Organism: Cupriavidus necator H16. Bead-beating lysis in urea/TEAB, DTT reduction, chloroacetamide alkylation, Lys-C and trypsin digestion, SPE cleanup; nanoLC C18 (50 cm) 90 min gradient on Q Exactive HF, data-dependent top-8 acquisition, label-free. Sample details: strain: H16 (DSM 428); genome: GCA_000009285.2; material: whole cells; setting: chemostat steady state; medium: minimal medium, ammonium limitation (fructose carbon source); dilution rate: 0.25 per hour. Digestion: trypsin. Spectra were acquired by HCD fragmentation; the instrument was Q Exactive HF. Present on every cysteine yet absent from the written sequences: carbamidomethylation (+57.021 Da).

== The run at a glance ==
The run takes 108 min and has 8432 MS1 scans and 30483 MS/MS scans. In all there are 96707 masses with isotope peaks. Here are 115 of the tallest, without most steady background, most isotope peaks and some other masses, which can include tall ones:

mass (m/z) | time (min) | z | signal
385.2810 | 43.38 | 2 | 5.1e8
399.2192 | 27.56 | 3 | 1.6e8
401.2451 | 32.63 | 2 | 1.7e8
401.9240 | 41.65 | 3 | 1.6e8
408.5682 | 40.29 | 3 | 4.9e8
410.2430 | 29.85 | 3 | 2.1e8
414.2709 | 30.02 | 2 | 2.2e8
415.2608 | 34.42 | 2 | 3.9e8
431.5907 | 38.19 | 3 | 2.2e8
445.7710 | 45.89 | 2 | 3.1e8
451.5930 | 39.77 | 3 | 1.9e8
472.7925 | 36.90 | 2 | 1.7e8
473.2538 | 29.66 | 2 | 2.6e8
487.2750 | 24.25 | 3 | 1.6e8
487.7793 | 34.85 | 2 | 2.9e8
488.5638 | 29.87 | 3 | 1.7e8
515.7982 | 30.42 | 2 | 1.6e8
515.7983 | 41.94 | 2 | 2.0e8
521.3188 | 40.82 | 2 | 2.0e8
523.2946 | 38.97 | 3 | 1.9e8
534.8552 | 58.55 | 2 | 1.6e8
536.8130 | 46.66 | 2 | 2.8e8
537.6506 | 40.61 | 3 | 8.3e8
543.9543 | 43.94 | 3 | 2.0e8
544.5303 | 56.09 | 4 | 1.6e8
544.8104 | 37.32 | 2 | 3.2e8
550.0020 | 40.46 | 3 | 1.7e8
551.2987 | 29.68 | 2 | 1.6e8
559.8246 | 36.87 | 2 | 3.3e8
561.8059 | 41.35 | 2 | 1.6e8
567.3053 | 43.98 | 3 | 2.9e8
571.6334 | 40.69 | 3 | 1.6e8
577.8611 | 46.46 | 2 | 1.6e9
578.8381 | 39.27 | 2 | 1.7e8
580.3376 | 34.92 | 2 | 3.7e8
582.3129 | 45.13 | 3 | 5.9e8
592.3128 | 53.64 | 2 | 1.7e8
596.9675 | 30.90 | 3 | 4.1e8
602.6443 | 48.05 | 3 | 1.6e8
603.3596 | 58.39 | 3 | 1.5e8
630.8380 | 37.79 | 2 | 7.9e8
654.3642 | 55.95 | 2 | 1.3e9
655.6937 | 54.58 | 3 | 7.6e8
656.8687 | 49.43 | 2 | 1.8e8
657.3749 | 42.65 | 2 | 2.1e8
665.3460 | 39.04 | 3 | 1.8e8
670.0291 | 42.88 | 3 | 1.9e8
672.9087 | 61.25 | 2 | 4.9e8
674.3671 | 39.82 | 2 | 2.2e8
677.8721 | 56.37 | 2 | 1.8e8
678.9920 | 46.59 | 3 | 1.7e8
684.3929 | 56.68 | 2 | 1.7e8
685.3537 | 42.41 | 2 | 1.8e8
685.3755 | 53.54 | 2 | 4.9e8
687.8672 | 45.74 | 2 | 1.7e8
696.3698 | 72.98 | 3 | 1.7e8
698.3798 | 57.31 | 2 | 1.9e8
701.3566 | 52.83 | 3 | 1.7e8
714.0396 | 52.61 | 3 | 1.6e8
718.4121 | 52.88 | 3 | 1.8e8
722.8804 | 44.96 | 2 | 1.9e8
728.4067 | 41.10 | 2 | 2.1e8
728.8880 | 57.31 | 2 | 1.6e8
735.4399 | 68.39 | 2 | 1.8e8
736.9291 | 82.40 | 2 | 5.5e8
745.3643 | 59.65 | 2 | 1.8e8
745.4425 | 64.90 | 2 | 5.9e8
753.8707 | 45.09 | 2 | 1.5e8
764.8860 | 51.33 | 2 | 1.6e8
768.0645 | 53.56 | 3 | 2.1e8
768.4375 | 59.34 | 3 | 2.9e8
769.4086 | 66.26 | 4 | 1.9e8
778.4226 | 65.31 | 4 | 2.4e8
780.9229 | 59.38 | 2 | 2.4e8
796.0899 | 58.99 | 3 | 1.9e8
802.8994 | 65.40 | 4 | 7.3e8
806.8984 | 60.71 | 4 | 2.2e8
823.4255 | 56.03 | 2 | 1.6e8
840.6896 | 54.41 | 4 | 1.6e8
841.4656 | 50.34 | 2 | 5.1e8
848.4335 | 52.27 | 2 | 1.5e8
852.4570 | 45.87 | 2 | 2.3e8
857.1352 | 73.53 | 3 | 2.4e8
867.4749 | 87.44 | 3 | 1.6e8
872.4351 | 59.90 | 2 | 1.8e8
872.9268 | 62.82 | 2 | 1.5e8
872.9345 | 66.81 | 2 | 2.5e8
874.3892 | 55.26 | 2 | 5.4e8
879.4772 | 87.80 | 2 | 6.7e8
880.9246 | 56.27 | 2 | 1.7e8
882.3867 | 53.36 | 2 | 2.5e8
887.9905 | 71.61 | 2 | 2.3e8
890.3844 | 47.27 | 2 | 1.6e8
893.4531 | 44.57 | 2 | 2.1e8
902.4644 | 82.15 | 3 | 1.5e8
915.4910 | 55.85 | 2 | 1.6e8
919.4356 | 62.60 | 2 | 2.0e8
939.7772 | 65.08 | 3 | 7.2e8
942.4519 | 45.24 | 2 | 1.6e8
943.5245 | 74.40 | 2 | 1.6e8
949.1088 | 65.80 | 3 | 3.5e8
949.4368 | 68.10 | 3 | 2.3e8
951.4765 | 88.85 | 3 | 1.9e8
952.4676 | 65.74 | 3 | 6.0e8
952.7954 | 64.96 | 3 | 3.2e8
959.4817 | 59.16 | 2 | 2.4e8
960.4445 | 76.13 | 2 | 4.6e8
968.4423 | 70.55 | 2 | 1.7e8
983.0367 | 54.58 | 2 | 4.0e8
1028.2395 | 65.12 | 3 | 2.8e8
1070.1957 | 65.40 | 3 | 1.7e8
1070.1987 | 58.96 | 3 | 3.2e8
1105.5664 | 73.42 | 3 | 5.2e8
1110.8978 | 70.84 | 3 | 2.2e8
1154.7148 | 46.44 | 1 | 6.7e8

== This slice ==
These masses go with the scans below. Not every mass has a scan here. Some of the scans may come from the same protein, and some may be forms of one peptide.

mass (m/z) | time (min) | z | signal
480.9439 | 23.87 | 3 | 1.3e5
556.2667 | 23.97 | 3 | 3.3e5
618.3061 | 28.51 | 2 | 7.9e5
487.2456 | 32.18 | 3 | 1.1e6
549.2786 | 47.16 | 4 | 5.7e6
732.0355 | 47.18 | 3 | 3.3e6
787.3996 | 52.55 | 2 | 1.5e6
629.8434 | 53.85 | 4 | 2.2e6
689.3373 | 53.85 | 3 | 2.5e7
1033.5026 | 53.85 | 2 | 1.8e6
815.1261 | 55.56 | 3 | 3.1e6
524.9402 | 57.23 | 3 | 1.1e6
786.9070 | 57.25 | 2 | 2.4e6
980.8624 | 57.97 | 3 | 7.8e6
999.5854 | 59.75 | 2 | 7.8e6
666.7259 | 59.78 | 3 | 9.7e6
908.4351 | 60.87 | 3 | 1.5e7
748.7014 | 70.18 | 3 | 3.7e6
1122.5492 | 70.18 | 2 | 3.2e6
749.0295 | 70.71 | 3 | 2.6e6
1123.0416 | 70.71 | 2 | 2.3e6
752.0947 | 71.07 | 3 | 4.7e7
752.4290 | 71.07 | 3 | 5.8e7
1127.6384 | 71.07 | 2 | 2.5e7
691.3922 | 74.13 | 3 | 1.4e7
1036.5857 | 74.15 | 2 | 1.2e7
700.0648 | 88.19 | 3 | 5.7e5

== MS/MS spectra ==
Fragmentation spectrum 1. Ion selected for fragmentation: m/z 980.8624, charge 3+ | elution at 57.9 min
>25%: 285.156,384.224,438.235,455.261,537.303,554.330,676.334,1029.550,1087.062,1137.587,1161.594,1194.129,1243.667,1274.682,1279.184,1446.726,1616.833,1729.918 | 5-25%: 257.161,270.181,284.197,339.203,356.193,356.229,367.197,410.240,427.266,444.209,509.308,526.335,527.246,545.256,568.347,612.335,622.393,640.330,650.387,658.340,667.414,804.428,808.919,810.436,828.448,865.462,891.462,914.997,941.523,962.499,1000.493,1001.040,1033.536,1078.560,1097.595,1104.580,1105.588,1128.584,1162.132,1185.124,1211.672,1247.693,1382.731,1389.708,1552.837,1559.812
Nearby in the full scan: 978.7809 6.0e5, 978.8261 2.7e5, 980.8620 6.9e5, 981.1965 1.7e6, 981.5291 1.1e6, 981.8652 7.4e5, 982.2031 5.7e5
What each peak is: 676.334 -> y6; 804.428 -> y7 +K; 891.462 -> y8 +S; 962.499 -> y9 +A; 1033.536 -> y10 +A; 1104.580 -> y11 +A; 1161.594 -> y12 +G; 1274.682 -> y13 +I; 1389.708 -> y14 +D; 1446.726 -> y15 +G; 1559.812 -> y16 +L; 1616.833 -> y17 +G; 808.919 -> y17²⁺; 1729.918 -> y18 +L; 865.462 -> y18²⁺; 914.997 -> y19²⁺ +V; 1001.040 -> y21²⁺ +TA; 1029.550 -> y22²⁺ +G; 1087.062 -> y23²⁺ +N[Deamidated]; 1137.587 -> y24²⁺ +T; 1194.129 -> y25²⁺ +I; 1243.667 -> y26²⁺ +V; 1279.184 -> y27²⁺ +A; 285.156 -> b3 +GNL; 384.224 -> b4 +V; 455.261 -> b5 +A; 554.330 -> b6 +V; 667.414 -> b7 +I; 1211.672 -> b13; 612.335 -> y6-CH4SO; 1097.595 -> y12-CH4SO; 1382.731 -> y15-CH4SO; 1552.837 -> y17-CH4SO; 1078.560 -> y23-NH3²⁺; 1105.588 -> y24-CH4SO²⁺; 1128.584 -> y24-H2O²⁺; 1162.132 -> y25-CH4SO²⁺; 1185.124 -> y25-H2O²⁺; 367.197 -> b4-NH3; 438.235 -> b5-NH3; 537.303 -> b6-NH3; 650.387 -> b7-NH3; 257.161 -> a3; 356.229 -> a4; 427.266 -> a5; 526.335 -> a6; 270.181 -> int VAV; 284.197 -> int LVA
Assignment: GNLVAVITN[Deamidated]GTAVLGLGDIGAAASKPVM[Oxidation]EGK
Conf.: 98%
Source protein: Malic enzyme (NAD-binding) (maeA, Q0K6Z3)

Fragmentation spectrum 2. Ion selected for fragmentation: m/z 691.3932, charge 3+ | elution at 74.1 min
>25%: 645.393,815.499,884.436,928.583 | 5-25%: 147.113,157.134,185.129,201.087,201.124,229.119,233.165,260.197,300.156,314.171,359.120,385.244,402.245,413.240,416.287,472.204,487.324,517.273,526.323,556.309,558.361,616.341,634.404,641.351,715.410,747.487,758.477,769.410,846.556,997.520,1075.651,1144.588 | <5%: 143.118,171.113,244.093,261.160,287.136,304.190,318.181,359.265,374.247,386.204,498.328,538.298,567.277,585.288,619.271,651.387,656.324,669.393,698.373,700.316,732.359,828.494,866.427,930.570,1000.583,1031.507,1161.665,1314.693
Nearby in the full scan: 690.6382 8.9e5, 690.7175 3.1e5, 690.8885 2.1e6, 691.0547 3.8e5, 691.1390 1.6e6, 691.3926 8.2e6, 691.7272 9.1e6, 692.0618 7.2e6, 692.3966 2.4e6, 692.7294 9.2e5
What each peak is: 147.113 -> y1 +K; 260.197 -> y2 +L; 359.265 -> y3 +V; 416.287 -> y4 +G; 487.324 -> y5 +A; 558.361 -> y6 +A; 645.393 -> y7 +S; 758.477 -> y8 +L; 815.499 -> y9 +G; 928.583 -> y10 +L; 1075.651 -> y11 +F; 185.129 -> b2 +LA; 314.171 -> b3 +E; 413.240 -> b4 +V; 526.323 -> b5 +I; 641.351 -> b6 +D; 698.373 -> b7 +G; 769.410 -> b8 +A; 884.436 -> b9 +D; 997.520 -> b10 +I; 1144.588 -> b11 +F; 1314.693 -> b13 +LG; 866.427 -> b9-H2O; 157.134 -> a2; 385.244 -> a4; 498.328 -> a5; 143.118 -> int LG-CO; 171.113 -> int LG; 201.087 -> int AE; 201.124 -> int LS; 229.119 -> int EV; 233.165 -> int IF-CO; 244.093 -> int DGA; 261.160 -> int IF; 287.136 -> int SAAG; 300.156 -> int AEV; 318.181 -> int FLG; 359.120 -> int DGAD; 374.247 -> int IFL
Assignment: LAEVIDGADIFLGLSAAGVLK
Conf.: 99%
Source protein: Malic enzyme (NAD-binding) (maeA, Q0K6Z3)

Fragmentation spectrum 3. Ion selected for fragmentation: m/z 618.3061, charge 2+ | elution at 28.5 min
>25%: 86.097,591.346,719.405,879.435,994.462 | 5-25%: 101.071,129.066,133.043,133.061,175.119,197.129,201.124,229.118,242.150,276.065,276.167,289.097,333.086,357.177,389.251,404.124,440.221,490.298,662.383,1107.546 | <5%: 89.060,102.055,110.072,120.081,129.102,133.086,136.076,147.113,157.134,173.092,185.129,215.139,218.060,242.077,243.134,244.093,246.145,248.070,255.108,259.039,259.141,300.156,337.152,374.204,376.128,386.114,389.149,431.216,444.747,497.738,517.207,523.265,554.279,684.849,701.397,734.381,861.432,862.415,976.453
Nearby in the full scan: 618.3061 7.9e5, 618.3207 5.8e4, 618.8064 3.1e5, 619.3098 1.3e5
What each peak is: 175.119 -> y1 +R; 276.167 -> y2 +T; 389.251 -> y3 +I; 490.298 -> y4 +T; 591.346 -> y5 +T; 662.383 -> y6 +A; 719.405 -> y7 +G; 879.435 -> y8 +C; 440.221 -> y8²⁺; 994.462 -> y9 +D; 497.738 -> y9²⁺; 1107.546 -> y10 +L; 554.279 -> y10²⁺; 129.066 -> b2 +GA; 242.150 -> b3 +L; 357.177 -> b4 +D; 517.207 -> b5 +C; 259.141 -> y2-NH3; 701.397 -> y7-H2O; 861.432 -> y8-H2O; 862.415 -> y8-NH3; 431.216 -> y8-H2O²⁺; 976.453 -> y9-H2O; 101.071 -> a2; 157.134 -> int AL-CO; 173.092 -> int AT; 185.129 -> int AL; 197.129 -> int TI-H2O; 201.124 -> int LD-CO; 215.139 -> int TI; 218.060 -> int CG; 229.118 -> int LD; 248.070 -> int DC-CO; 276.065 -> int DC; 289.097 -> int CGA; 300.156 -> int ALD; 333.086 -> int DCG; 389.149 -> int LDC; 404.124 -> int DCGA; 86.097 -> L/I immonium; 133.043 -> C(cam) immonium
Assignment: GALDCGATTITR
Conf.: 99%
Source protein: Malic enzyme (NAD-binding) (maeA, Q0K6Z3)

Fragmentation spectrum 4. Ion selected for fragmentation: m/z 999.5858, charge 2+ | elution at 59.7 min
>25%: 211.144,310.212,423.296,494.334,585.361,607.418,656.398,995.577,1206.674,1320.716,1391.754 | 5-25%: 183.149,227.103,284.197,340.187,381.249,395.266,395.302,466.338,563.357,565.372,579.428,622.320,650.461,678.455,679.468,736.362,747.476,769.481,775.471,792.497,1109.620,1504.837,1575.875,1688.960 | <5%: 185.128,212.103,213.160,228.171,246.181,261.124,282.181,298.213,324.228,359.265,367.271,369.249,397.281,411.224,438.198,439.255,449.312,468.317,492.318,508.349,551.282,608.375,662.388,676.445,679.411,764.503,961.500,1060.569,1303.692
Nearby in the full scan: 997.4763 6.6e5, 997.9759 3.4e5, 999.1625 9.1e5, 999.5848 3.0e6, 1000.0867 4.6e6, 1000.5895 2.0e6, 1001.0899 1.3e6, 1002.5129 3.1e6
What each peak is: 246.181 -> y2 +VK; 359.265 -> y3 +L; 585.361 -> y5 +PE; 656.398 -> y6 +A; 769.481 -> y7 +I; 995.577 -> y9 +PE; 1109.620 -> y10 +N; 1206.674 -> y11 +P; 1320.716 -> y12 +N; 1391.754 -> y13 +A; 1504.837 -> y14 +L; 1575.875 -> y15 +A; 1688.960 -> y16 +L; 211.144 -> b2 +PL; 310.212 -> b3 +V; 423.296 -> b4 +L; 494.334 -> b5 +A; 607.418 -> b6 +L; 678.455 -> b7 +A; 792.497 -> b8 +N; 228.171 -> y2-H2O; 1303.692 -> y12-NH3; 775.471 -> b8-NH3; 183.149 -> a2; 395.302 -> a4; 466.338 -> a5; 650.461 -> a7; 764.503 -> a8; 185.128 -> int LA; 212.103 -> int NP; 213.160 -> int LV; 227.103 -> int PE; 282.181 -> int IAP; 284.197 -> int VLA; 298.213 -> int LAL; 340.187 -> int PEI; 369.249 -> int LALA; 397.281 -> int LVLA; 411.224 -> int PEIA; 438.198 -> int PNPE; 439.255 -> int PELV; 551.282 -> int PNPEI; 622.320 -> int PNPEIA
Assignment: PLVLALANPNPEIAPELVK
Conf.: 99%
Source protein: Malic enzyme (NAD-binding) (maeA, Q0K6Z3)

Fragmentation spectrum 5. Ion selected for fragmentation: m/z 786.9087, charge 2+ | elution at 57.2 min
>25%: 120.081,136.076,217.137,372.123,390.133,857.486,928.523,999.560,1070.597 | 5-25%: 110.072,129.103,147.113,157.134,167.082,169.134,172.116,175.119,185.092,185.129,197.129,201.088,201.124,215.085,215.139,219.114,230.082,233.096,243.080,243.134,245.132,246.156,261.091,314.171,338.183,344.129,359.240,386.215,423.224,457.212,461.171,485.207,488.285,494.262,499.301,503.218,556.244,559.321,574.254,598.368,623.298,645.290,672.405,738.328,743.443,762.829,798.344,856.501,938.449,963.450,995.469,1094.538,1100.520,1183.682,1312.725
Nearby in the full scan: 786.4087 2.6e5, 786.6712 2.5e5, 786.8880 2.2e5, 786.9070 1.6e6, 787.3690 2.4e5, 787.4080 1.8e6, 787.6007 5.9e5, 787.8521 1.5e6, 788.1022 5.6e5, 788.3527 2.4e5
What each peak is: 175.119 -> y1 +R; 246.156 -> y2 +A; 359.240 -> y3 +L; 488.285 -> y4 +E; 559.321 -> y5 +A; 672.405 -> y6 +L; 743.443 -> y7 +A; 857.486 -> y8 +N; 928.523 -> y9 +A; 999.560 -> y10 +A; 1070.597 -> y11 +A; 1183.682 -> y12 +I; 1312.725 -> y13 +E; 261.091 -> b2 +EM; 390.133 -> b3 +E; 503.218 -> b4 +I; 574.254 -> b5 +A; 645.290 -> b6 +A; 243.080 -> b2-H2O; 372.123 -> b3-H2O; 485.207 -> b4-H2O; 556.244 -> b5-H2O; 233.096 -> a2; 157.134 -> int IA-CO; 185.129 -> int IA; 201.088 -> int AE; 215.139 -> int EI-CO; 243.134 -> int EI; 314.171 -> int EIA
Assignment: EMEIAAANALAELAR
Conf.: 99%
Source protein: Malic enzyme (NAD-binding) (maeA, Q0K6Z3)

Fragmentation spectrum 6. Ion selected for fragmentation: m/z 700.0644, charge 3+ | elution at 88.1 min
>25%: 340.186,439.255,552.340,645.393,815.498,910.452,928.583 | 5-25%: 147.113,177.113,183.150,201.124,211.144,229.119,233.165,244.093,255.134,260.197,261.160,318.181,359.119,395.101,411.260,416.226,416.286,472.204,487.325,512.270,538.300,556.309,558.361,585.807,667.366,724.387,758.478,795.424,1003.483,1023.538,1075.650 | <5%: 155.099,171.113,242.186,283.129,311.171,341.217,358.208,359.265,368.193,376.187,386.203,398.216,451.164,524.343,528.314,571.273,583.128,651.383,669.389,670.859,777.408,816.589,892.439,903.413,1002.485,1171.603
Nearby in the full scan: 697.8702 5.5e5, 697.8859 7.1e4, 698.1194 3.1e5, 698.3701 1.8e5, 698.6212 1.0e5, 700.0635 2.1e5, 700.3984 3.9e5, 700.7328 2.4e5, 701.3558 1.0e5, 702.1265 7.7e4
Relative to scan 2, this peptide measures about 26.01 Da heavier. Recurring here: that scan's y4, y5, y6, y7, y8, y9, y10 and y11. Shifted by that mass: that scan's b2 to 211.144, b3 to 340.186, b4 to 439.255, b5 to 552.340, b6 to 667.366.
What each peak is: 147.113 -> y1 +K; 260.197 -> y2 +L; 359.265 -> y3 +V; 416.286 -> y4 +G; 487.325 -> y5 +A; 558.361 -> y6 +A; 645.393 -> y7 +S; 758.478 -> y8 +L; 815.498 -> y9 +G; 928.583 -> y10 +L; 1075.650 -> y11 +F; 211.144 -> b2 +[Delta:H(2)C(2)]-LA; 340.186 -> b3 +E; 439.255 -> b4 +V; 552.340 -> b5 +I; 667.366 -> b6 +D; 724.387 -> b7 +G; 795.424 -> b8 +A; 910.452 -> b9 +D; 1023.538 -> b10 +I; 242.186 -> y2-H2O; 777.408 -> b8-H2O; 892.439 -> b9-H2O; 183.150 -> a2; 411.260 -> a4; 524.343 -> a5; 171.113 -> int LG; 201.124 -> int LS; 229.119 -> int EV; 233.165 -> int IF-CO; 244.093 -> int DGA; 261.160 -> int IF; 318.181 -> int FLG; 341.217 -> int AGVL; 359.119 -> int DGAD; 376.187 -> int DIF
Assignment: [Delta:H(2)C(2)]-LAEVIDGADIFLGLSAAGVLK
Conf.: 90%
Source protein: Malic enzyme (NAD-binding) (maeA, Q0K6Z3)

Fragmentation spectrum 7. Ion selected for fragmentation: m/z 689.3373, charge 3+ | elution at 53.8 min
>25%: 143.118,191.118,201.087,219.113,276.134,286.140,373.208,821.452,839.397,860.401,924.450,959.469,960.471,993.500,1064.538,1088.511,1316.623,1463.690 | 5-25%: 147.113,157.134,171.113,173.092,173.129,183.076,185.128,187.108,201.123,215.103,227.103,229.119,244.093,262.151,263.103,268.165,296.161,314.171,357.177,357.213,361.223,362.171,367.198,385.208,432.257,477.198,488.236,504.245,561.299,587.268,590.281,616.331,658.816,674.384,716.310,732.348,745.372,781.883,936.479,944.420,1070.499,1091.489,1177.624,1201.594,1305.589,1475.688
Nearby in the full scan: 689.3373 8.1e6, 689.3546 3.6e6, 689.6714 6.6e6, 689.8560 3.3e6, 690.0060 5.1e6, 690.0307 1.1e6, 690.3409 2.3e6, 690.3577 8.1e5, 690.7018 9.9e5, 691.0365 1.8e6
What each peak is: 147.113 -> y1 +K; 373.208 -> y3 +PE; 187.108 -> y3²⁺; 488.236 -> y4 +D; 616.331 -> y5 +K; 745.372 -> y6 +E; 860.401 -> y7 +D; 959.469 -> y8 +V; 1088.511 -> y9 +E; 1201.594 -> y10 +I; 1316.623 -> y11 +D; 658.816 -> y11²⁺; 1463.690 -> y12 +F; 732.348 -> y12²⁺; 781.883 -> y13²⁺ +V; 839.397 -> y14²⁺ +D; 924.450 -> y16²⁺ +GI; 219.113 -> b2 +FA; 276.134 -> b3 +G; 504.245 -> b5 +ID; 1070.499 -> y9-H2O; 191.118 -> a2; 143.118 -> int GI-CO; 171.113 -> int GI; 201.123 -> int ID-CO; 215.103 -> int DV; 227.103 -> int PE; 229.119 -> int ID; 263.103 -> int FD; 286.140 -> int GID; 357.177 -> int AGID; 362.171 -> int DVF; 385.208 -> int GIDV; 477.198 -> int DVFD; 960.471 -> y8 iso1
Assignment: FAGIDVFDIEVDEKDPEK
Conf.: 99%
Source protein: Malic enzyme (NAD-binding) (maeA, Q0K6Z3)

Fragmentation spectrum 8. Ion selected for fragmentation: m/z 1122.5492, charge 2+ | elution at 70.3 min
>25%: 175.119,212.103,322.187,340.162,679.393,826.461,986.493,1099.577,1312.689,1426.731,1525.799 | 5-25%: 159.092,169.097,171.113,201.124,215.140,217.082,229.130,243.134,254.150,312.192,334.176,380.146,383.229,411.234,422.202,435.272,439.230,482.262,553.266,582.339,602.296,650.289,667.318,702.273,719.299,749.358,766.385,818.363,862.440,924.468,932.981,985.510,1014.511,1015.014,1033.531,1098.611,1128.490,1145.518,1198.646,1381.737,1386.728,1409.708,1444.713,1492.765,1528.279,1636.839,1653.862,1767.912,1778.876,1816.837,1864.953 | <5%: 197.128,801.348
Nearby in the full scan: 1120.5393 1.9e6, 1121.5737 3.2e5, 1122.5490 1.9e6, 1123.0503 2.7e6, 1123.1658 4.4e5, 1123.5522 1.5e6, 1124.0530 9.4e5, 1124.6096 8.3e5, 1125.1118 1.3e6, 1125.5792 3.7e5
What each peak is: 175.119 -> y1 +R; 322.187 -> y2 +F; 435.272 -> y3 +I; 582.339 -> y4 +F; 679.393 -> y5 +P; 826.461 -> y6 +F; 986.493 -> y7 +C; 1099.577 -> y8 +L; 1198.646 -> y9 +V; 1312.689 -> y10 +N; 1426.731 -> y11 +N; 1525.799 -> y12 +V; 1653.862 -> y13 +Q; 1767.912 -> y14 +N; 1864.953 -> y15 +P; 932.981 -> y15²⁺; 1014.511 -> y16²⁺ +Y; 217.082 -> b2 +TD; 380.146 -> b3 +Y; 719.299 -> b6 +PNQ; 818.363 -> b7 +V; 1145.518 -> b10 +NNV; 1409.708 -> y11-NH3; 1636.839 -> y13-NH3; 924.468 -> y15-NH3²⁺; 702.273 -> b6-NH3; 801.348 -> b7-NH3; 1128.490 -> b10-NH3; 212.103 -> int PN; 340.162 -> int PNQ; 439.230 -> int PNQV; 667.318 -> int PNQVNN; 1015.014 -> y16²⁺ iso1
Assignment: TDYPNQVNNVLCFPFIFR
Conf.: 99%
Source protein: Malic enzyme (NAD-binding) (maeA, Q0K6Z3)

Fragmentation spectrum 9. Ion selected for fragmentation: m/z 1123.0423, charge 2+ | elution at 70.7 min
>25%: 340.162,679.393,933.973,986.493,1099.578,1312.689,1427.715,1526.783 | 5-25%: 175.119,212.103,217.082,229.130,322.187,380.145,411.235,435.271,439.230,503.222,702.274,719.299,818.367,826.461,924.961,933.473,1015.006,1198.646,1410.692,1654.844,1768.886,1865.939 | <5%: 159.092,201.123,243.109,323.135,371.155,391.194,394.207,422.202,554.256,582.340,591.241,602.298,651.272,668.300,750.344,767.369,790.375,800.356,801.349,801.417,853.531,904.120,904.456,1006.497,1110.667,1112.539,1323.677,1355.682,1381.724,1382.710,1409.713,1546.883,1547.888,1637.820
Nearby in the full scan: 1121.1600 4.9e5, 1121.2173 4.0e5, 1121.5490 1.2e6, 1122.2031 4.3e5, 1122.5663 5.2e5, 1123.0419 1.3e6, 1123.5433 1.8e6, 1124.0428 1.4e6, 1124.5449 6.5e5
Compared with scan 8, this peptide measures about 0.99 Da heavier. Recurring here: that scan's y3, y4, y5, y6, y7, y8, y9 and y10. Moved by the same mass: that scan's y11 to 1427.715, y12 to 1526.783, y13 to 1654.844, y14 to 1768.886, y15 to 1865.939.
What each peak is: 175.119 -> y1 +R; 322.187 -> y2 +F; 435.271 -> y3 +I; 582.340 -> y4 +F; 679.393 -> y5 +P; 826.461 -> y6 +F; 986.493 -> y7 +C; 1099.578 -> y8 +L; 1198.646 -> y9 +V; 1312.689 -> y10 +N; 1427.715 -> y11 +N[Deamidated]; 1526.783 -> y12 +V; 1654.844 -> y13 +Q; 1768.886 -> y14 +N; 1865.939 -> y15 +P; 933.473 -> y15²⁺; 1015.006 -> y16²⁺ +Y; 217.082 -> b2 +TD; 380.145 -> b3 +Y; 591.241 -> b5 +PN; 719.299 -> b6 +Q; 818.367 -> b7 +V; 1410.692 -> y11-NH3; 1637.820 -> y13-NH3; 924.961 -> y15-NH3²⁺; 1006.497 -> y16-NH3²⁺; 702.274 -> b6-NH3; 800.356 -> b7-H2O; 801.349 -> b7-NH3; 790.375 -> a7; 212.103 -> int PN; 243.109 -> int NQ; 340.162 -> int PNQ; 439.230 -> int PNQV; 503.222 -> int YPNQ; 554.256 -> int PNQVN[Deamidated]; 668.300 -> int PNQVN[Deamidated]N; 933.973 -> y15²⁺ iso1
Assignment: TDYPNQVN[Deamidated]NVLCFPFIFR
Conf.: 95%
Source protein: Malic enzyme (NAD-binding) (maeA, Q0K6Z3)

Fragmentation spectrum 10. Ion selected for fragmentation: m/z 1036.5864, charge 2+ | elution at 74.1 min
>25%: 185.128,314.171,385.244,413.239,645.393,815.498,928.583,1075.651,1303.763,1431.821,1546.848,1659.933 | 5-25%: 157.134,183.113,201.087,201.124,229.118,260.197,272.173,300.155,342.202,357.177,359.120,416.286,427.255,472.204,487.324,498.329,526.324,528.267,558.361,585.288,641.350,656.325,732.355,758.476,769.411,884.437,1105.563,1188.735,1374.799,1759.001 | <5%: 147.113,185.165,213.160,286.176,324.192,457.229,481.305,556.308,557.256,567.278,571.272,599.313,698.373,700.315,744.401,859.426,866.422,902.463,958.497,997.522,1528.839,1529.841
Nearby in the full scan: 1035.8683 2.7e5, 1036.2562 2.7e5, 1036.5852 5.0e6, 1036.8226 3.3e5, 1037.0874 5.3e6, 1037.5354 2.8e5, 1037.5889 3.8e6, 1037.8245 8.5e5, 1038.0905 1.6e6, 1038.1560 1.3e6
The same neutral mass as scan 2, at another charge and at about the same time. The peaks in common include that scan's y4, y5, y6, y7, y8, y9, y10 and y11.
What each peak is: 147.113 -> y1 +K; 260.197 -> y2 +L; 416.286 -> y4 +GV; 487.324 -> y5 +A; 558.361 -> y6 +A; 645.393 -> y7 +S; 758.476 -> y8 +L; 815.498 -> y9 +G; 928.583 -> y10 +L; 1075.651 -> y11 +F; 1188.735 -> y12 +I; 1303.763 -> y13 +D; 1374.799 -> y14 +A; 1431.821 -> y15 +G; 1546.848 -> y16 +D; 1659.933 -> y17 +I; 1759.001 -> y18 +V; 185.128 -> b2 +LA; 314.171 -> b3 +E; 413.239 -> b4 +V; 526.324 -> b5 +I; 641.350 -> b6 +D; 698.373 -> b7 +G; 769.411 -> b8 +A; 884.437 -> b9 +D; 997.522 -> b10 +I; 1528.839 -> y16-H2O; 866.422 -> b9-H2O; 157.134 -> a2; 286.176 -> a3; 385.244 -> a4; 498.329 -> a5; 183.113 -> int LS-H2O; 185.165 -> int VI-CO; 201.087 -> int AE; 201.124 -> int LS; 213.160 -> int VI; 229.118 -> int EV; 300.155 -> int AEV; 324.192 -> int EVI-H2O; 342.202 -> int EVI; 357.177 -> int IDGA; 359.120 -> int DGAD; 457.229 -> int EVID; 1529.841 -> y16-H2O iso1
Assignment: LAEVIDGADIFLGLSAAGVLK
Conf.: 99%
Source protein: Malic enzyme (NAD-binding) (maeA, Q0K6Z3)

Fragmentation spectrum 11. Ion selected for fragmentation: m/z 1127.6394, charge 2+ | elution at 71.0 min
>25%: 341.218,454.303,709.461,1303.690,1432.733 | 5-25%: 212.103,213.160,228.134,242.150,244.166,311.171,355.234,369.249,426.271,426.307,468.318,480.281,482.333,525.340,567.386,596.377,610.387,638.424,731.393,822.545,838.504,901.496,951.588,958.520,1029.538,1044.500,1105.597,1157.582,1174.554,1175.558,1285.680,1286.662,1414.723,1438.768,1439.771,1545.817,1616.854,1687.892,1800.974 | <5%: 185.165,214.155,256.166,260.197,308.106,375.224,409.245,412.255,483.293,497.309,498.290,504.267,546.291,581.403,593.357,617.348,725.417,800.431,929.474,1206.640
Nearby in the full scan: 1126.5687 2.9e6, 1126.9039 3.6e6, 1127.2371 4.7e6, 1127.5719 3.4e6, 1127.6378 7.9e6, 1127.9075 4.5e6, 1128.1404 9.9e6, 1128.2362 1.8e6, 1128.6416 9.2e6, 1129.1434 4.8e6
What each peak is: 260.197 -> y2 +IK; 375.224 -> y3 +D; 504.267 -> y4 +E; 617.348 -> y5 +L; 731.393 -> y6 +N; 901.496 -> y8 +GI; 958.520 -> y9 +G; 1105.597 -> y10 +F; 1206.640 -> y11 +T; 1303.690 -> y12 +P; 1432.733 -> y13 +E; 1545.817 -> y14 +L; 1616.854 -> y15 +A; 1687.892 -> y16 +A; 1800.974 -> y17 +I; 213.160 -> b2 +LV; 341.218 -> b3 +Q; 454.303 -> b4 +I; 567.386 -> b5 +I; 638.424 -> b6 +A; 709.461 -> b7 +A; 822.545 -> b8 +L; 951.588 -> b9 +E; 1285.680 -> y12-H2O; 1286.662 -> y12-NH3; 1414.723 -> y13-H2O; 185.165 -> a2; 426.307 -> a4; 214.155 -> int QI-CO; 228.134 -> int VQ; 242.150 -> int QI; 256.166 -> int IAA; 355.234 -> int QII; 369.249 -> int IIAA; 426.271 -> int QIIA
Assignment: LVQIIAALEPTFGGINLEDIK
Conf.: 99%
Source protein: Malic enzyme (NAD-binding) (maeA, Q0K6Z3)

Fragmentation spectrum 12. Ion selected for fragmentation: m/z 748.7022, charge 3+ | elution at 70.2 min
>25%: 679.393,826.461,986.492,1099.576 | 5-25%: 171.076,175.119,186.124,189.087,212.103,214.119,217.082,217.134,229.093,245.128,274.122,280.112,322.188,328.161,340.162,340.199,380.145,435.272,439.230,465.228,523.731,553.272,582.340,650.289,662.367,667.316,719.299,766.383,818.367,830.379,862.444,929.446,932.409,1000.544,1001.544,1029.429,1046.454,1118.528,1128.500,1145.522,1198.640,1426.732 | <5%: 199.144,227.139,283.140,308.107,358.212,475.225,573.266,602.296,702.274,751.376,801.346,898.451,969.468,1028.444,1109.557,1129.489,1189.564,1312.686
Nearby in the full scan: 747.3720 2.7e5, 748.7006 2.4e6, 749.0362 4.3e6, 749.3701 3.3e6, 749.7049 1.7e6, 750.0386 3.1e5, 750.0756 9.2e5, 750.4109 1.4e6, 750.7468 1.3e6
The same neutral mass as scan 8, at another charge and at about the same time. Shared peaks include scan 8's y4, y5, y6, y7, y8, y9, y10 and y11.
What each peak is: 175.119 -> y1 +R; 322.188 -> y2 +F; 435.272 -> y3 +I; 582.340 -> y4 +F; 679.393 -> y5 +P; 340.199 -> y5²⁺; 826.461 -> y6 +F; 986.492 -> y7 +C; 1099.576 -> y8 +L; 1198.640 -> y9 +V; 1312.686 -> y10 +N; 1426.732 -> y11 +N; 217.082 -> b2 +TD; 380.145 -> b3 +Y; 719.299 -> b6 +PNQ; 818.367 -> b7 +V; 932.409 -> b8 +N; 1046.454 -> b9 +N; 1145.522 -> b10 +V; 662.367 -> y5-NH3; 969.468 -> y7-NH3; 702.274 -> b6-NH3; 801.346 -> b7-NH3; 1028.444 -> b9-H2O; 1029.429 -> b9-NH3; 1128.500 -> b10-NH3; 189.087 -> a2; 186.124 -> int VN-CO; 212.103 -> int PN; 214.119 -> int VN; 217.134 -> int FP-CO; 229.093 -> int NN; 245.128 -> int FP; 274.122 -> int LC; 280.112 -> int CF-CO; 308.107 -> int CF; 328.161 -> int VNN; 340.162 -> int PNQ; 358.212 -> int PFI; 439.230 -> int PNQV; 553.272 -> int PNQVN; 667.316 -> int PNQVNN
Assignment: TDYPNQVNNVLCFPFIFR
Conf.: 99%
Source protein: Malic enzyme (NAD-binding) (maeA, Q0K6Z3)

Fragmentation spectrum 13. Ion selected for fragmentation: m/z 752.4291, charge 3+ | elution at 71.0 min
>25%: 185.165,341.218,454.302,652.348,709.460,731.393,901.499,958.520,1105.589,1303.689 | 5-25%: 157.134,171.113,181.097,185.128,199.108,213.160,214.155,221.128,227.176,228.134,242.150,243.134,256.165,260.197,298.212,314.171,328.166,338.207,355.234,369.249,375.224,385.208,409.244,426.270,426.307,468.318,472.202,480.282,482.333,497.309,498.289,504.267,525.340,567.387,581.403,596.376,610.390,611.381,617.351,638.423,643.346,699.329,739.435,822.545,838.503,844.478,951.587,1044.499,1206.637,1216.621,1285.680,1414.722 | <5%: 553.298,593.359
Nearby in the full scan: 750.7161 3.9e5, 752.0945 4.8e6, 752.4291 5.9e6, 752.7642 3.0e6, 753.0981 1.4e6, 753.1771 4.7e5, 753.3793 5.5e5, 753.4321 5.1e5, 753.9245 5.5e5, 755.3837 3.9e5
What each peak is: 260.197 -> y2 +IK; 375.224 -> y3 +D; 504.267 -> y4 +E; 617.351 -> y5 +L; 731.393 -> y6 +N; 844.478 -> y7 +I; 901.499 -> y8 +G; 958.520 -> y9 +G; 1105.589 -> y10 +F; 553.298 -> y10²⁺; 1206.637 -> y11 +T; 1303.689 -> y12 +P; 652.348 -> y12²⁺; 213.160 -> b2 +LV; 341.218 -> b3 +Q; 454.302 -> b4 +I; 567.387 -> b5 +I; 638.423 -> b6 +A; 709.460 -> b7 +A; 822.545 -> b8 +L; 951.587 -> b9 +E; 1285.680 -> y12-H2O; 643.346 -> y12-H2O²⁺; 1414.722 -> y13-H2O; 185.165 -> a2; 426.307 -> a4; 157.134 -> int IA-CO; 171.113 -> int GI; 181.097 -> int PT-H2O; 185.128 -> int IA; 199.108 -> int PT; 214.155 -> int QI-CO; 227.176 -> int II; 228.134 -> int VQ; 242.150 -> int QI; 243.134 -> int LE; 256.165 -> int IAA; 298.212 -> int IIA; 314.171 -> int ALE; 355.234 -> int QII; 369.249 -> int IIAA; 385.208 -> int AALE; 426.270 -> int QIIA; 472.202 -> int NLED
Assignment: LVQIIAALEPTFGGINLEDIK at M+1
Conf.: 99%
Source protein: Malic enzyme (NAD-binding) (maeA, Q0K6Z3)

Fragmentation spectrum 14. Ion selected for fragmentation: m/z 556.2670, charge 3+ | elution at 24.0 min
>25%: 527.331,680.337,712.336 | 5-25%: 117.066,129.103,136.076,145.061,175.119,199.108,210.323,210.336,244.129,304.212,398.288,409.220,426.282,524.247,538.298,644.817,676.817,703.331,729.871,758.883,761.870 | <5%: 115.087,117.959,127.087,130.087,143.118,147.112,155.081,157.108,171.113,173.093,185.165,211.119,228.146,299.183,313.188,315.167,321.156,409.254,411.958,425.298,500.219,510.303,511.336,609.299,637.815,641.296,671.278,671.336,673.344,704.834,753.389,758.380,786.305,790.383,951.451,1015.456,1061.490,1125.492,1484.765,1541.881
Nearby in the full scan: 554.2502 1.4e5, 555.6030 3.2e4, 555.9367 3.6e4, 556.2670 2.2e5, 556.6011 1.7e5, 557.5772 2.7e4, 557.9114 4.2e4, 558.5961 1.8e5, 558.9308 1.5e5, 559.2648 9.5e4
What each peak is: 175.119 -> y1 +R; 409.220 -> y3 +AY; 524.247 -> y4 +D; 671.278 -> y5 +M[Oxidation]; 786.305 -> y6 +D; 1125.492 -> y9 +PIE; 641.296 -> y10²⁺ +R; 676.817 -> y11²⁺ +A; 712.336 -> y12²⁺ +A; 761.870 -> y13²⁺ +V; 790.383 -> y14²⁺ +G; 145.061 -> b2 +SG; 244.129 -> b3 +V; 315.167 -> b4 +A; 157.108 -> y1-H2O; 321.156 -> y2-NH3; 1061.490 -> y9-CH4SO; 609.299 -> y10-CH4SO²⁺; 644.817 -> y11-CH4SO²⁺; 680.337 -> y12-CH4SO²⁺; 703.331 -> y12-H2O²⁺; 729.871 -> y13-CH4SO²⁺; 758.380 -> y14-CH4SO²⁺; 117.066 -> a2; 143.118 -> int VA-CO; 171.113 -> int VA; 228.146 -> int AR; 299.183 -> int AAR; 136.076 -> Y immonium
Assignment: SGVAARPIEDM[Oxidation]DAYR
Conf.: 99%
Source protein: Malic enzyme (NAD-binding) (maeA, Q0K6Z3)

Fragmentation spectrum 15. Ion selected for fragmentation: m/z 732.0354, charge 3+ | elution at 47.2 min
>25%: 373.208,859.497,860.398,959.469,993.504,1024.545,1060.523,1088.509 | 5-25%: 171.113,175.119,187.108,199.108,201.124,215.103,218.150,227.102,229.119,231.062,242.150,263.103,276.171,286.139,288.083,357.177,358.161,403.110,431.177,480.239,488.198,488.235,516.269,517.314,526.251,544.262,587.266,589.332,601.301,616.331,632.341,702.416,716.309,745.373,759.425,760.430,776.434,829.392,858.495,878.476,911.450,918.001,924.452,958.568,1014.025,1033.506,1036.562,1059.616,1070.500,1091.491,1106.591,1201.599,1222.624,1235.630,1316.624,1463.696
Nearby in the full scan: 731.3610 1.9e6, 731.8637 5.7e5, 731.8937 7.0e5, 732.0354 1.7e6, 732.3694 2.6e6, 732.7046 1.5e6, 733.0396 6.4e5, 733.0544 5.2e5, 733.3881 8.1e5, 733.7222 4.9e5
Against scan 7, the neutral mass is about 128.09 Da heavier. Recurring here: scan 7's y6, y7, y8, y9, y10, y11, y12 and y16²⁺. Moved by the same mass: scan 7's b5 to 632.341 (b6 here).
What each peak is: 373.208 -> y3 +PEK; 187.108 -> y3²⁺; 488.235 -> y4 +D; 616.331 -> y5 +K; 745.373 -> y6 +E; 860.398 -> y7 +D; 959.469 -> y8 +V; 480.239 -> y8²⁺; 1088.509 -> y9 +E; 1201.599 -> y10 +I; 601.301 -> y10²⁺; 1316.624 -> y11 +D; 1463.696 -> y12 +F; 924.452 -> y16²⁺; 1033.506 -> y18²⁺ +FA; 276.171 -> b2 +KF; 517.314 -> b5 +AGI; 632.341 -> b6 +D; 878.476 -> b8 +VF; 993.504 -> b9 +D; 1106.591 -> b10 +I; 1235.630 -> b11 +E; 911.450 -> b16²⁺; 1070.500 -> y9-H2O; 171.113 -> int GI; 199.108 -> int PE-CO; 201.124 -> int ID-CO; 215.103 -> int DV; 227.102 -> int PE; 229.119 -> int ID; 242.150 -> int AGI; 263.103 -> int FD; 286.139 -> int GID; 357.177 -> int AGID; 358.161 -> int DIE; 488.198 -> int DEKD
Assignment: KFAGIDVFDIEVDEKDPEK
Conf.: 99%
Source protein: Malic enzyme (NAD-binding) (maeA, Q0K6Z3)

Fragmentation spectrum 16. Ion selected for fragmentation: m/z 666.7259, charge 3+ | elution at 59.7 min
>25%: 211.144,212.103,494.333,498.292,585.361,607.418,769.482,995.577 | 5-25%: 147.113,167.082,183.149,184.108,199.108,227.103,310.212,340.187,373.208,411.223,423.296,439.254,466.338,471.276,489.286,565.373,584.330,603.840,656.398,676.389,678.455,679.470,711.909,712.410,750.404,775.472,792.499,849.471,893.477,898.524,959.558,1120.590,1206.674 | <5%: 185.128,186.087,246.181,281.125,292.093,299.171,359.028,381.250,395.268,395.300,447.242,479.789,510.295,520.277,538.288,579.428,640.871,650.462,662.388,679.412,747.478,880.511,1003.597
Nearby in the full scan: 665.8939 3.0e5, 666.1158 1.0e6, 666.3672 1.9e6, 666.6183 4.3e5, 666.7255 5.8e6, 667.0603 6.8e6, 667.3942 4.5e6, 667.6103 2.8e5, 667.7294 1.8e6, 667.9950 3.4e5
The same neutral mass as scan 4, in a different charge state and at about the same time. The peaks in common include that scan's b7, b8, y2, y5, y6, y7, y9 and y11.
What each peak is: 147.113 -> y1 +K; 246.181 -> y2 +V; 585.361 -> y5 +PEL; 656.398 -> y6 +A; 769.482 -> y7 +I; 898.524 -> y8 +E; 995.577 -> y9 +P; 498.292 -> y9²⁺; 1206.674 -> y11 +PN; 603.840 -> y11²⁺; 211.144 -> b2 +PL; 310.212 -> b3 +V; 423.296 -> b4 +L; 494.333 -> b5 +A; 607.418 -> b6 +L; 678.455 -> b7 +A; 792.499 -> b8 +N; 1003.597 -> b10 +PN; 471.276 -> y4-NH3; 880.511 -> y8-H2O; 489.286 -> y9-H2O²⁺; 775.472 -> b8-NH3; 183.149 -> a2; 395.300 -> a4; 466.338 -> a5; 650.462 -> a7; 184.108 -> int NP-CO; 185.128 -> int LA; 186.087 -> int AN; 199.108 -> int PE-CO; 212.103 -> int NP; 227.103 -> int PE; 299.171 -> int LAN; 340.187 -> int PEI; 411.223 -> int PEIA; 439.254 -> int PELV
Assignment: PLVLALANPNPEIAPELVK
Conf.: 99%
Source protein: Malic enzyme (NAD-binding) (maeA, Q0K6Z3)

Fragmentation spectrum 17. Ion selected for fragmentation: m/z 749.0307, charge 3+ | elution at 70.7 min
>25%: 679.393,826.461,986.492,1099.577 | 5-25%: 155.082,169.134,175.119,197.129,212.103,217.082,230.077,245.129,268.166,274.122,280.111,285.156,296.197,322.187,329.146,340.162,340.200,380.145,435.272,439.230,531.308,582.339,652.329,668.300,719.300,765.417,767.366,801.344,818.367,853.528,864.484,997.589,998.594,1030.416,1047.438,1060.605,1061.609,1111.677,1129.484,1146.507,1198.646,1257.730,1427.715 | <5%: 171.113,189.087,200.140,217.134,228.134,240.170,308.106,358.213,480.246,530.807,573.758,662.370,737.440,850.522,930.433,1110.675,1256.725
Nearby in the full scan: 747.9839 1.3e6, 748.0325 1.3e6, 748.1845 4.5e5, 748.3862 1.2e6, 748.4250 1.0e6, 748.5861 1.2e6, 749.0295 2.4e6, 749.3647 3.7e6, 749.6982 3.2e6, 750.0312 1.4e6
The same neutral mass as scan 9, in a different charge state and at about the same time. The peaks in common include scan 9's y3, y4, y5, y6, y7, y8, y9 and y11.
What each peak is: 175.119 -> y1 +R; 322.187 -> y2 +F; 435.272 -> y3 +I; 582.339 -> y4 +F; 679.393 -> y5 +P; 340.200 -> y5²⁺; 826.461 -> y6 +F; 986.492 -> y7 +C; 1099.577 -> y8 +L; 1198.646 -> y9 +V; 1427.715 -> y11 +N[Deamidated]N; 217.082 -> b2 +TD; 380.145 -> b3 +Y; 719.300 -> b6 +PNQ; 818.367 -> b7 +V; 1047.438 -> b9 +N[Deamidated]N; 1146.507 -> b10 +V; 662.370 -> y5-NH3; 801.344 -> b7-NH3; 1030.416 -> b9-NH3; 1129.484 -> b10-NH3; 189.087 -> a2; 200.140 -> int QV-CO; 212.103 -> int PN; 217.134 -> int FP-CO; 228.134 -> int QV; 230.077 -> int N[Deamidated]N; 245.129 -> int FP; 274.122 -> int LC; 280.111 -> int CF-CO; 308.106 -> int CF; 329.146 -> int VN[Deamidated]N; 340.162 -> int PNQ; 358.213 -> int PFI; 439.230 -> int PNQV; 668.300 -> int PNQVN[Deamidated]N
Assignment: TDYPNQVN[Deamidated]NVLCFPFIFR
Conf.: 70%
Close rivals: TDYPNQVNN[Deamidated]VLCFPFIFR (prob. 30%)
The fragments leave the site open.
Source protein: Malic enzyme (NAD-binding) (maeA, Q0K6Z3)

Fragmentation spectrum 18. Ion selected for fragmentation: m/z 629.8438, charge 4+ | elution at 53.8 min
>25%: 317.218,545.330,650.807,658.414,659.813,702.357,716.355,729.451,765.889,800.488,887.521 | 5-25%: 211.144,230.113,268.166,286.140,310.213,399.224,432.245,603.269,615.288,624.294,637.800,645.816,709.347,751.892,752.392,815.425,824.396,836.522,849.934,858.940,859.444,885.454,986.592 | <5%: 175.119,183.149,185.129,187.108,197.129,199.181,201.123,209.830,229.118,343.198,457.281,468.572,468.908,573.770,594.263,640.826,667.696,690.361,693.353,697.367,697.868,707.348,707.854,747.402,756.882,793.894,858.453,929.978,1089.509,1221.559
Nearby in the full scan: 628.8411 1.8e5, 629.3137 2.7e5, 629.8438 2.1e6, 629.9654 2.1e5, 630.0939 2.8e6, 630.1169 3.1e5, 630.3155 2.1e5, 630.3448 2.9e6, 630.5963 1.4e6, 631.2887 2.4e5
What each peak is: 317.218 -> y3 +GLK; 432.245 -> y4 +N[Deamidated]; 545.330 -> y5 +I; 658.414 -> y6 +I; 729.451 -> y7 +A; 800.488 -> y8 +A; 887.521 -> y9 +S; 986.592 -> y10 +V; 211.144 -> b2 +IP; 310.213 -> b3 +V; 457.281 -> b4 +F; 824.396 -> b7 +HDD; 1089.509 -> b9 +QH; 573.770 -> b10²⁺ +G; 624.294 -> b11²⁺ +T; 659.813 -> b12²⁺ +A; 716.355 -> b13²⁺ +I; 765.889 -> b14²⁺ +V; 815.425 -> b15²⁺ +V; 858.940 -> b16²⁺ +S; 929.978 -> b18²⁺ +AA; 615.288 -> b11-H2O²⁺; 650.807 -> b12-H2O²⁺; 707.348 -> b13-H2O²⁺; 756.882 -> b14-H2O²⁺; 849.934 -> b16-H2O²⁺; 885.454 -> b17-H2O²⁺; 183.149 -> a2; 185.129 -> int AI; 187.108 -> int VS; 197.129 -> int PV; 201.123 -> int IN[Deamidated]-CO; 229.118 -> int IN[Deamidated]; 230.113 -> int GTA; 286.140 -> int IN[Deamidated]G; 343.198 -> int GTAI; 399.224 -> int IIN[Deamidated]G; 707.854 -> b13-H2O²⁺ iso1; 859.444 -> b16²⁺ iso1
Assignment: IPVFHDDQHGTAIVVSAAIIN[Deamidated]GLK
Conf.: 99%
Source protein: Malic enzyme (NAD-binding) (maeA, Q0K6Z3)

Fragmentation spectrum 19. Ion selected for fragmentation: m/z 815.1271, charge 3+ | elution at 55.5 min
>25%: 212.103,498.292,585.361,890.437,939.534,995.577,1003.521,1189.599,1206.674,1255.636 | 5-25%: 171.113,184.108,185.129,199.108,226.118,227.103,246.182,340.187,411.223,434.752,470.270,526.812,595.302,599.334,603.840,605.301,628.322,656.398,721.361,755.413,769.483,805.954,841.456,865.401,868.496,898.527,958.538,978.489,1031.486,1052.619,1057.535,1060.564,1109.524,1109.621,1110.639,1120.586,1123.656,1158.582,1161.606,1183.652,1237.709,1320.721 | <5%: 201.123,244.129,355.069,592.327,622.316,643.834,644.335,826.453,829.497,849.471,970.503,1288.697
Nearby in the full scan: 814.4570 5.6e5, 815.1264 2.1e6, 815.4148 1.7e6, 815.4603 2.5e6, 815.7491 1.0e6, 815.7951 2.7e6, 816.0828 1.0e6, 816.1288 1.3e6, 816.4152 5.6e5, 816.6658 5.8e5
Relative to scan 4, the neutral mass is about 445.20 Da heavier. Recurring here: scan 4's y2, y5, y6, y7, y9, y10, y11 and y12. Shifted by that mass: that scan's b3 to 755.413 (b7 here), b4 to 868.496 (b8 here), b5 to 939.534 (b9 here), b6 to 1052.619 (b10 here), b7 to 1123.656 (b11 here).
What each peak is: 246.182 -> y2 +VK; 585.361 -> y5 +PEL; 656.398 -> y6 +A; 769.483 -> y7 +I; 898.527 -> y8 +E; 995.577 -> y9 +P; 498.292 -> y9²⁺; 1109.621 -> y10 +N; 1206.674 -> y11 +P; 603.840 -> y11²⁺; 1320.721 -> y12 +N; 755.413 -> b7; 868.496 -> b8 +L; 434.752 -> b8²⁺; 939.534 -> b9 +A; 470.270 -> b9²⁺; 1052.619 -> b10 +L; 526.812 -> b10²⁺; 1123.656 -> b11 +A; 1237.709 -> b12 +N; 184.108 -> int NP-CO; 185.129 -> int LA; 199.108 -> int PE-CO; 212.103 -> int NP; 227.103 -> int PE; 244.129 -> int DK; 340.187 -> int PEI; 411.223 -> int PEIA; 622.316 -> int PNPEIA
Assignment: MADKPLVLALANPNPEIAPELVK
Conf.: 99%
Source protein: Malic enzyme (NAD-binding) (maeA, Q0K6Z3)
Probable second peptide in the scan: GRDIYLGDIWPTSEEIHALMK (3+), giving 599.334 -> y5; 605.301 -> b5; 841.456 -> y7; 890.437 -> b8; 970.503 -> y8; 1003.521 -> b9; 1057.535 -> y9; 1158.582 -> y10; 1189.599 -> b10; 1255.636 -> y11

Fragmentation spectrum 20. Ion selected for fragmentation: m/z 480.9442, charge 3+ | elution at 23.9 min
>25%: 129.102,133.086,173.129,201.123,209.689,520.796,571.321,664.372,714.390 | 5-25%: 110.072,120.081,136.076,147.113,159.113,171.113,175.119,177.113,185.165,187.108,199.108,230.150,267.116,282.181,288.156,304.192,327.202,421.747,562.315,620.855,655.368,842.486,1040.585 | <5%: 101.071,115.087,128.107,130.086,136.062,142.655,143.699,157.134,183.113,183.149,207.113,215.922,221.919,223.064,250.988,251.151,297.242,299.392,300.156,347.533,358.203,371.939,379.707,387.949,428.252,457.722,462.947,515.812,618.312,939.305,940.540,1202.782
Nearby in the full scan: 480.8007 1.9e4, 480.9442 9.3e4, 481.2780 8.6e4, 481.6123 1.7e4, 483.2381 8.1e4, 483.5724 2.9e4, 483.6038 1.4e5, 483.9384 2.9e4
What each peak is: 175.119 -> y1 +R; 714.390 -> y6; 842.486 -> y7 +K; 421.747 -> y7²⁺; 1040.585 -> y9 +PT; 520.796 -> y9²⁺; 571.321 -> y10²⁺ +T; 620.855 -> y11²⁺ +V; 664.372 -> y12²⁺ +S; 201.123 -> b2 +IS; 562.315 -> y10-H2O²⁺; 655.368 -> y12-H2O²⁺; 183.113 -> b2-H2O; 282.181 -> b3-H2O; 173.129 -> a2; 159.113 -> int SV-CO; 171.113 -> int TP-CO; 187.108 -> int SV; 199.108 -> int TP; 230.150 -> int TK; 288.156 -> int SVT; 300.156 -> int TPT; 327.202 -> int PTK; 428.252 -> int TPTK; 101.071 -> Q immonium
Assignment: ISVTPTKPLSNQR
Conf.: 99%
Source protein: Malic enzyme (NAD-binding) (maeA, Q0K6Z3)

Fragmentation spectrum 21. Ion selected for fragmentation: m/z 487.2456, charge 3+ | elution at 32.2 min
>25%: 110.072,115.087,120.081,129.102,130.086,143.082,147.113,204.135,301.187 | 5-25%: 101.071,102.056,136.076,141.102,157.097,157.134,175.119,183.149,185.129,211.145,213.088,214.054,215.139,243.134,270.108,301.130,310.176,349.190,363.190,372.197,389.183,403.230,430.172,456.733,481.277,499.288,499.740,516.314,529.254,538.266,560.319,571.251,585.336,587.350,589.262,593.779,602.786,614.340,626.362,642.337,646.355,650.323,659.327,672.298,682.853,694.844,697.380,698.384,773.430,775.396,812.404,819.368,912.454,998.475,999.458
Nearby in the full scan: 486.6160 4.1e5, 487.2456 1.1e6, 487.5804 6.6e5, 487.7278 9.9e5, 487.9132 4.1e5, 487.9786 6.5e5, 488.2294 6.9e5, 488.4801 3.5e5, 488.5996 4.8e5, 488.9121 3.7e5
What each peak is: 147.113 -> y1 +K; 204.135 -> y2 +G; 301.187 -> y3 +P; 499.288 -> y5 +PT; 646.355 -> y6 +F; 775.396 -> y7 +E; 912.454 -> y8 +H; 456.733 -> y8²⁺; 538.266 -> y9²⁺ +Y; 602.786 -> y10²⁺ +E; 659.327 -> y11²⁺ +L; 694.844 -> y12²⁺ +A; 143.082 -> b2 +AA; 129.102 -> y1-H2O; 130.086 -> y1-NH3; 481.277 -> y5-H2O; 529.254 -> y9-H2O²⁺; 593.779 -> y10-H2O²⁺; 650.323 -> y11-H2O²⁺; 115.087 -> a2; 157.134 -> int AL-CO; 185.129 -> int AL; 215.139 -> int LE-CO; 243.134 -> int LE; 301.130 -> int YH; 430.172 -> int EYH; 102.056 -> E immonium; 110.072 -> H immonium; 120.081 -> F immonium; 136.076 -> Y immonium
Assignment: AALEYHEFPTPGK
Conf.: 99%
Source protein: Malic enzyme (NAD-binding) (maeA, Q0K6Z3)

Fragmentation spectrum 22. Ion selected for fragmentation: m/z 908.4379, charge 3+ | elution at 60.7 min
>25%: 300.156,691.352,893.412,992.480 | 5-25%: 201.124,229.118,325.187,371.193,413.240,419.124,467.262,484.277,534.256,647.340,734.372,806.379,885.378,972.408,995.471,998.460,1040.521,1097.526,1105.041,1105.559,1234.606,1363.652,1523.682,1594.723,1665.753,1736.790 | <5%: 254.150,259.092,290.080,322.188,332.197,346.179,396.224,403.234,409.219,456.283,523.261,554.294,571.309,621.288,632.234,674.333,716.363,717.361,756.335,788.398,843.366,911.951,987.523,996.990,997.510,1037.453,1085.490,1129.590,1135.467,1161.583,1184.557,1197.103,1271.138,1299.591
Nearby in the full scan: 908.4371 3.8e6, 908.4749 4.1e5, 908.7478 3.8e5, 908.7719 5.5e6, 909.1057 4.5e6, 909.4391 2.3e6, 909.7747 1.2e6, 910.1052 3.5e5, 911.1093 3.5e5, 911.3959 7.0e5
What each peak is: 322.188 -> y2 +FR; 409.219 -> y3 +S; 523.261 -> y4 +N; 691.352 -> y6 +PA; 346.179 -> y6²⁺; 806.379 -> y7 +D; 893.412 -> y8 +S; 992.480 -> y9 +V; 1105.559 -> y10 +I; 1234.606 -> y11 +E; 1363.652 -> y12 +E; 1523.682 -> y13 +C; 1594.723 -> y14 +A; 1665.753 -> y15 +A; 1736.790 -> y16 +A; 995.471 -> y19²⁺ +PGV; 229.118 -> b2 +DL; 300.156 -> b3 +A; 413.240 -> b4 +L; 484.277 -> b5 +A; 647.340 -> b6 +Y; 734.372 -> b7 +S; 987.523 -> b10 +PGV; 1129.590 -> b12 +AA; 716.363 -> b7-H2O; 201.124 -> a2; 456.283 -> a5; 254.150 -> int PGV; 259.092 -> int EE; 290.080 -> int CE; 325.187 -> int PGVA; 396.224 -> int PGVAA; 419.124 -> int CEE; 467.262 -> int PGVAAA
Assignment: DLALAYSPGVAAACEEIVSDPANSFR
Conf.: 99%
Source protein: Malic enzyme (NAD-binding) (maeA, Q0K6Z3)

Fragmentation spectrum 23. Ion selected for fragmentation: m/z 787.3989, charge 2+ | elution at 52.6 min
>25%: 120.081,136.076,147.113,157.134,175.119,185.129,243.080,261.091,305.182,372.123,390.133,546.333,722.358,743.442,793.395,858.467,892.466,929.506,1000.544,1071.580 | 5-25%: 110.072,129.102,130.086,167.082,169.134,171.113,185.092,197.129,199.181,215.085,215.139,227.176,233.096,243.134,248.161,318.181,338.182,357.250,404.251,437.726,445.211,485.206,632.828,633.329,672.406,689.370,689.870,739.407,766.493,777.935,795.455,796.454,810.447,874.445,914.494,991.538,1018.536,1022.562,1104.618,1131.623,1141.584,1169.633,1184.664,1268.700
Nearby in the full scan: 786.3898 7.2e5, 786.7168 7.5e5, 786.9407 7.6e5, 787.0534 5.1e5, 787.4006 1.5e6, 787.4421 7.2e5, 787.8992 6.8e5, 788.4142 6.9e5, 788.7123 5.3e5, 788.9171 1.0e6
Compared with scan 5, this peptide measures about 0.98 Da heavier. The peaks in common include scan 5's b2, b3, y1, y6 and y7. Shifted by that mass: scan 5's y8 to 858.467, y9 to 929.506, y10 to 1000.544, y11 to 1071.580, y12 to 1184.664.
What each peak is: 175.119 -> y1 +R; 672.406 -> y6; 743.442 -> y7 +A; 858.467 -> y8 +N[Deamidated]; 929.506 -> y9 +A; 1000.544 -> y10 +A; 1071.580 -> y11 +A; 1184.664 -> y12 +I; 261.091 -> b2 +EM; 390.133 -> b3 +E; 243.080 -> b2-H2O; 372.123 -> b3-H2O; 485.206 -> b4-H2O; 233.096 -> a2; 157.134 -> int IA-CO; 185.129 -> int IA; 215.139 -> int EI-CO; 243.134 -> int EI; 445.211 -> int MEIA
Assignment: EMEIAAAN[Deamidated]ALAELAR
Conf.: 99%
Source protein: Malic enzyme (NAD-binding) (maeA, Q0K6Z3)

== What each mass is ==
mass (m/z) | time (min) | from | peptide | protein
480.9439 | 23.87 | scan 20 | ISVTPTKPLSNQR | maeA
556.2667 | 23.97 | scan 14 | SGVAARPIEDM[Oxidation]DAYR | maeA
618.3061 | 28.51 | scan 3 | GALDCGATTITR | maeA
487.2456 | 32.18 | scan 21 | AALEYHEFPTPGK | maeA
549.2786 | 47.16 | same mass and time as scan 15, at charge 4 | KFAGIDVFDIEVDEKDPEK | maeA
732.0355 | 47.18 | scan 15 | KFAGIDVFDIEVDEKDPEK | maeA
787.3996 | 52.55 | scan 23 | EMEIAAAN[Deamidated]ALAELAR | maeA
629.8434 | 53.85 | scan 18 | IPVFHDDQHGTAIVVSAAIIN[Deamidated]GLK | maeA
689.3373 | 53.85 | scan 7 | FAGIDVFDIEVDEKDPEK | maeA
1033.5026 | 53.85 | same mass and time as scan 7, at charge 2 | FAGIDVFDIEVDEKDPEK | maeA
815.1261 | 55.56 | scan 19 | MADKPLVLALANPNPEIAPELVK | maeA
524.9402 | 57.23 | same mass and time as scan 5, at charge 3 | EMEIAAANALAELAR | maeA
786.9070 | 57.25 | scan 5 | EMEIAAANALAELAR | maeA
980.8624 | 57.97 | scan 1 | GNLVAVITN[Deamidated]GTAVLGLGDIGAAASKPVM[Oxidation]EGK | maeA
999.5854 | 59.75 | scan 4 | PLVLALANPNPEIAPELVK | maeA
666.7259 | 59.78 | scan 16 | PLVLALANPNPEIAPELVK | maeA
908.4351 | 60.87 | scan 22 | DLALAYSPGVAAACEEIVSDPANSFR | maeA
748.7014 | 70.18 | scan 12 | TDYPNQVNNVLCFPFIFR | maeA
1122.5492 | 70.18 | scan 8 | TDYPNQVNNVLCFPFIFR | maeA
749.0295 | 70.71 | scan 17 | TDYPNQVN[Deamidated]NVLCFPFIFR (site uncertain) | maeA
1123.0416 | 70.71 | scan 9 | TDYPNQVN[Deamidated]NVLCFPFIFR | maeA
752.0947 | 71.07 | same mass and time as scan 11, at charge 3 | LVQIIAALEPTFGGINLEDIK | maeA
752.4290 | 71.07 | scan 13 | LVQIIAALEPTFGGINLEDIK at M+1 | maeA
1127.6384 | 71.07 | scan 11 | LVQIIAALEPTFGGINLEDIK | maeA
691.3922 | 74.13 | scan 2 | LAEVIDGADIFLGLSAAGVLK | maeA
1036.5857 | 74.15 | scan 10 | LAEVIDGADIFLGLSAAGVLK | maeA
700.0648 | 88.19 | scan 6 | [Delta:H(2)C(2)]-LAEVIDGADIFLGLSAAGVLK | maeA

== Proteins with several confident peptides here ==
- Scans 1, 2, 3, 4, 5, 6, 7, 8, 9, 10, 11, 12, 13, 14, 15, 16, 17, 18, 19, 20, 21, 22 and 23: 15 peptides of Malic enzyme (NAD-binding) (maeA, Q0K6Z3). These scans cover residues 24-75, 80-110, 116-155, 172-195, 265-285, 292-314, 327-371 and 418-432 of its 774 residues.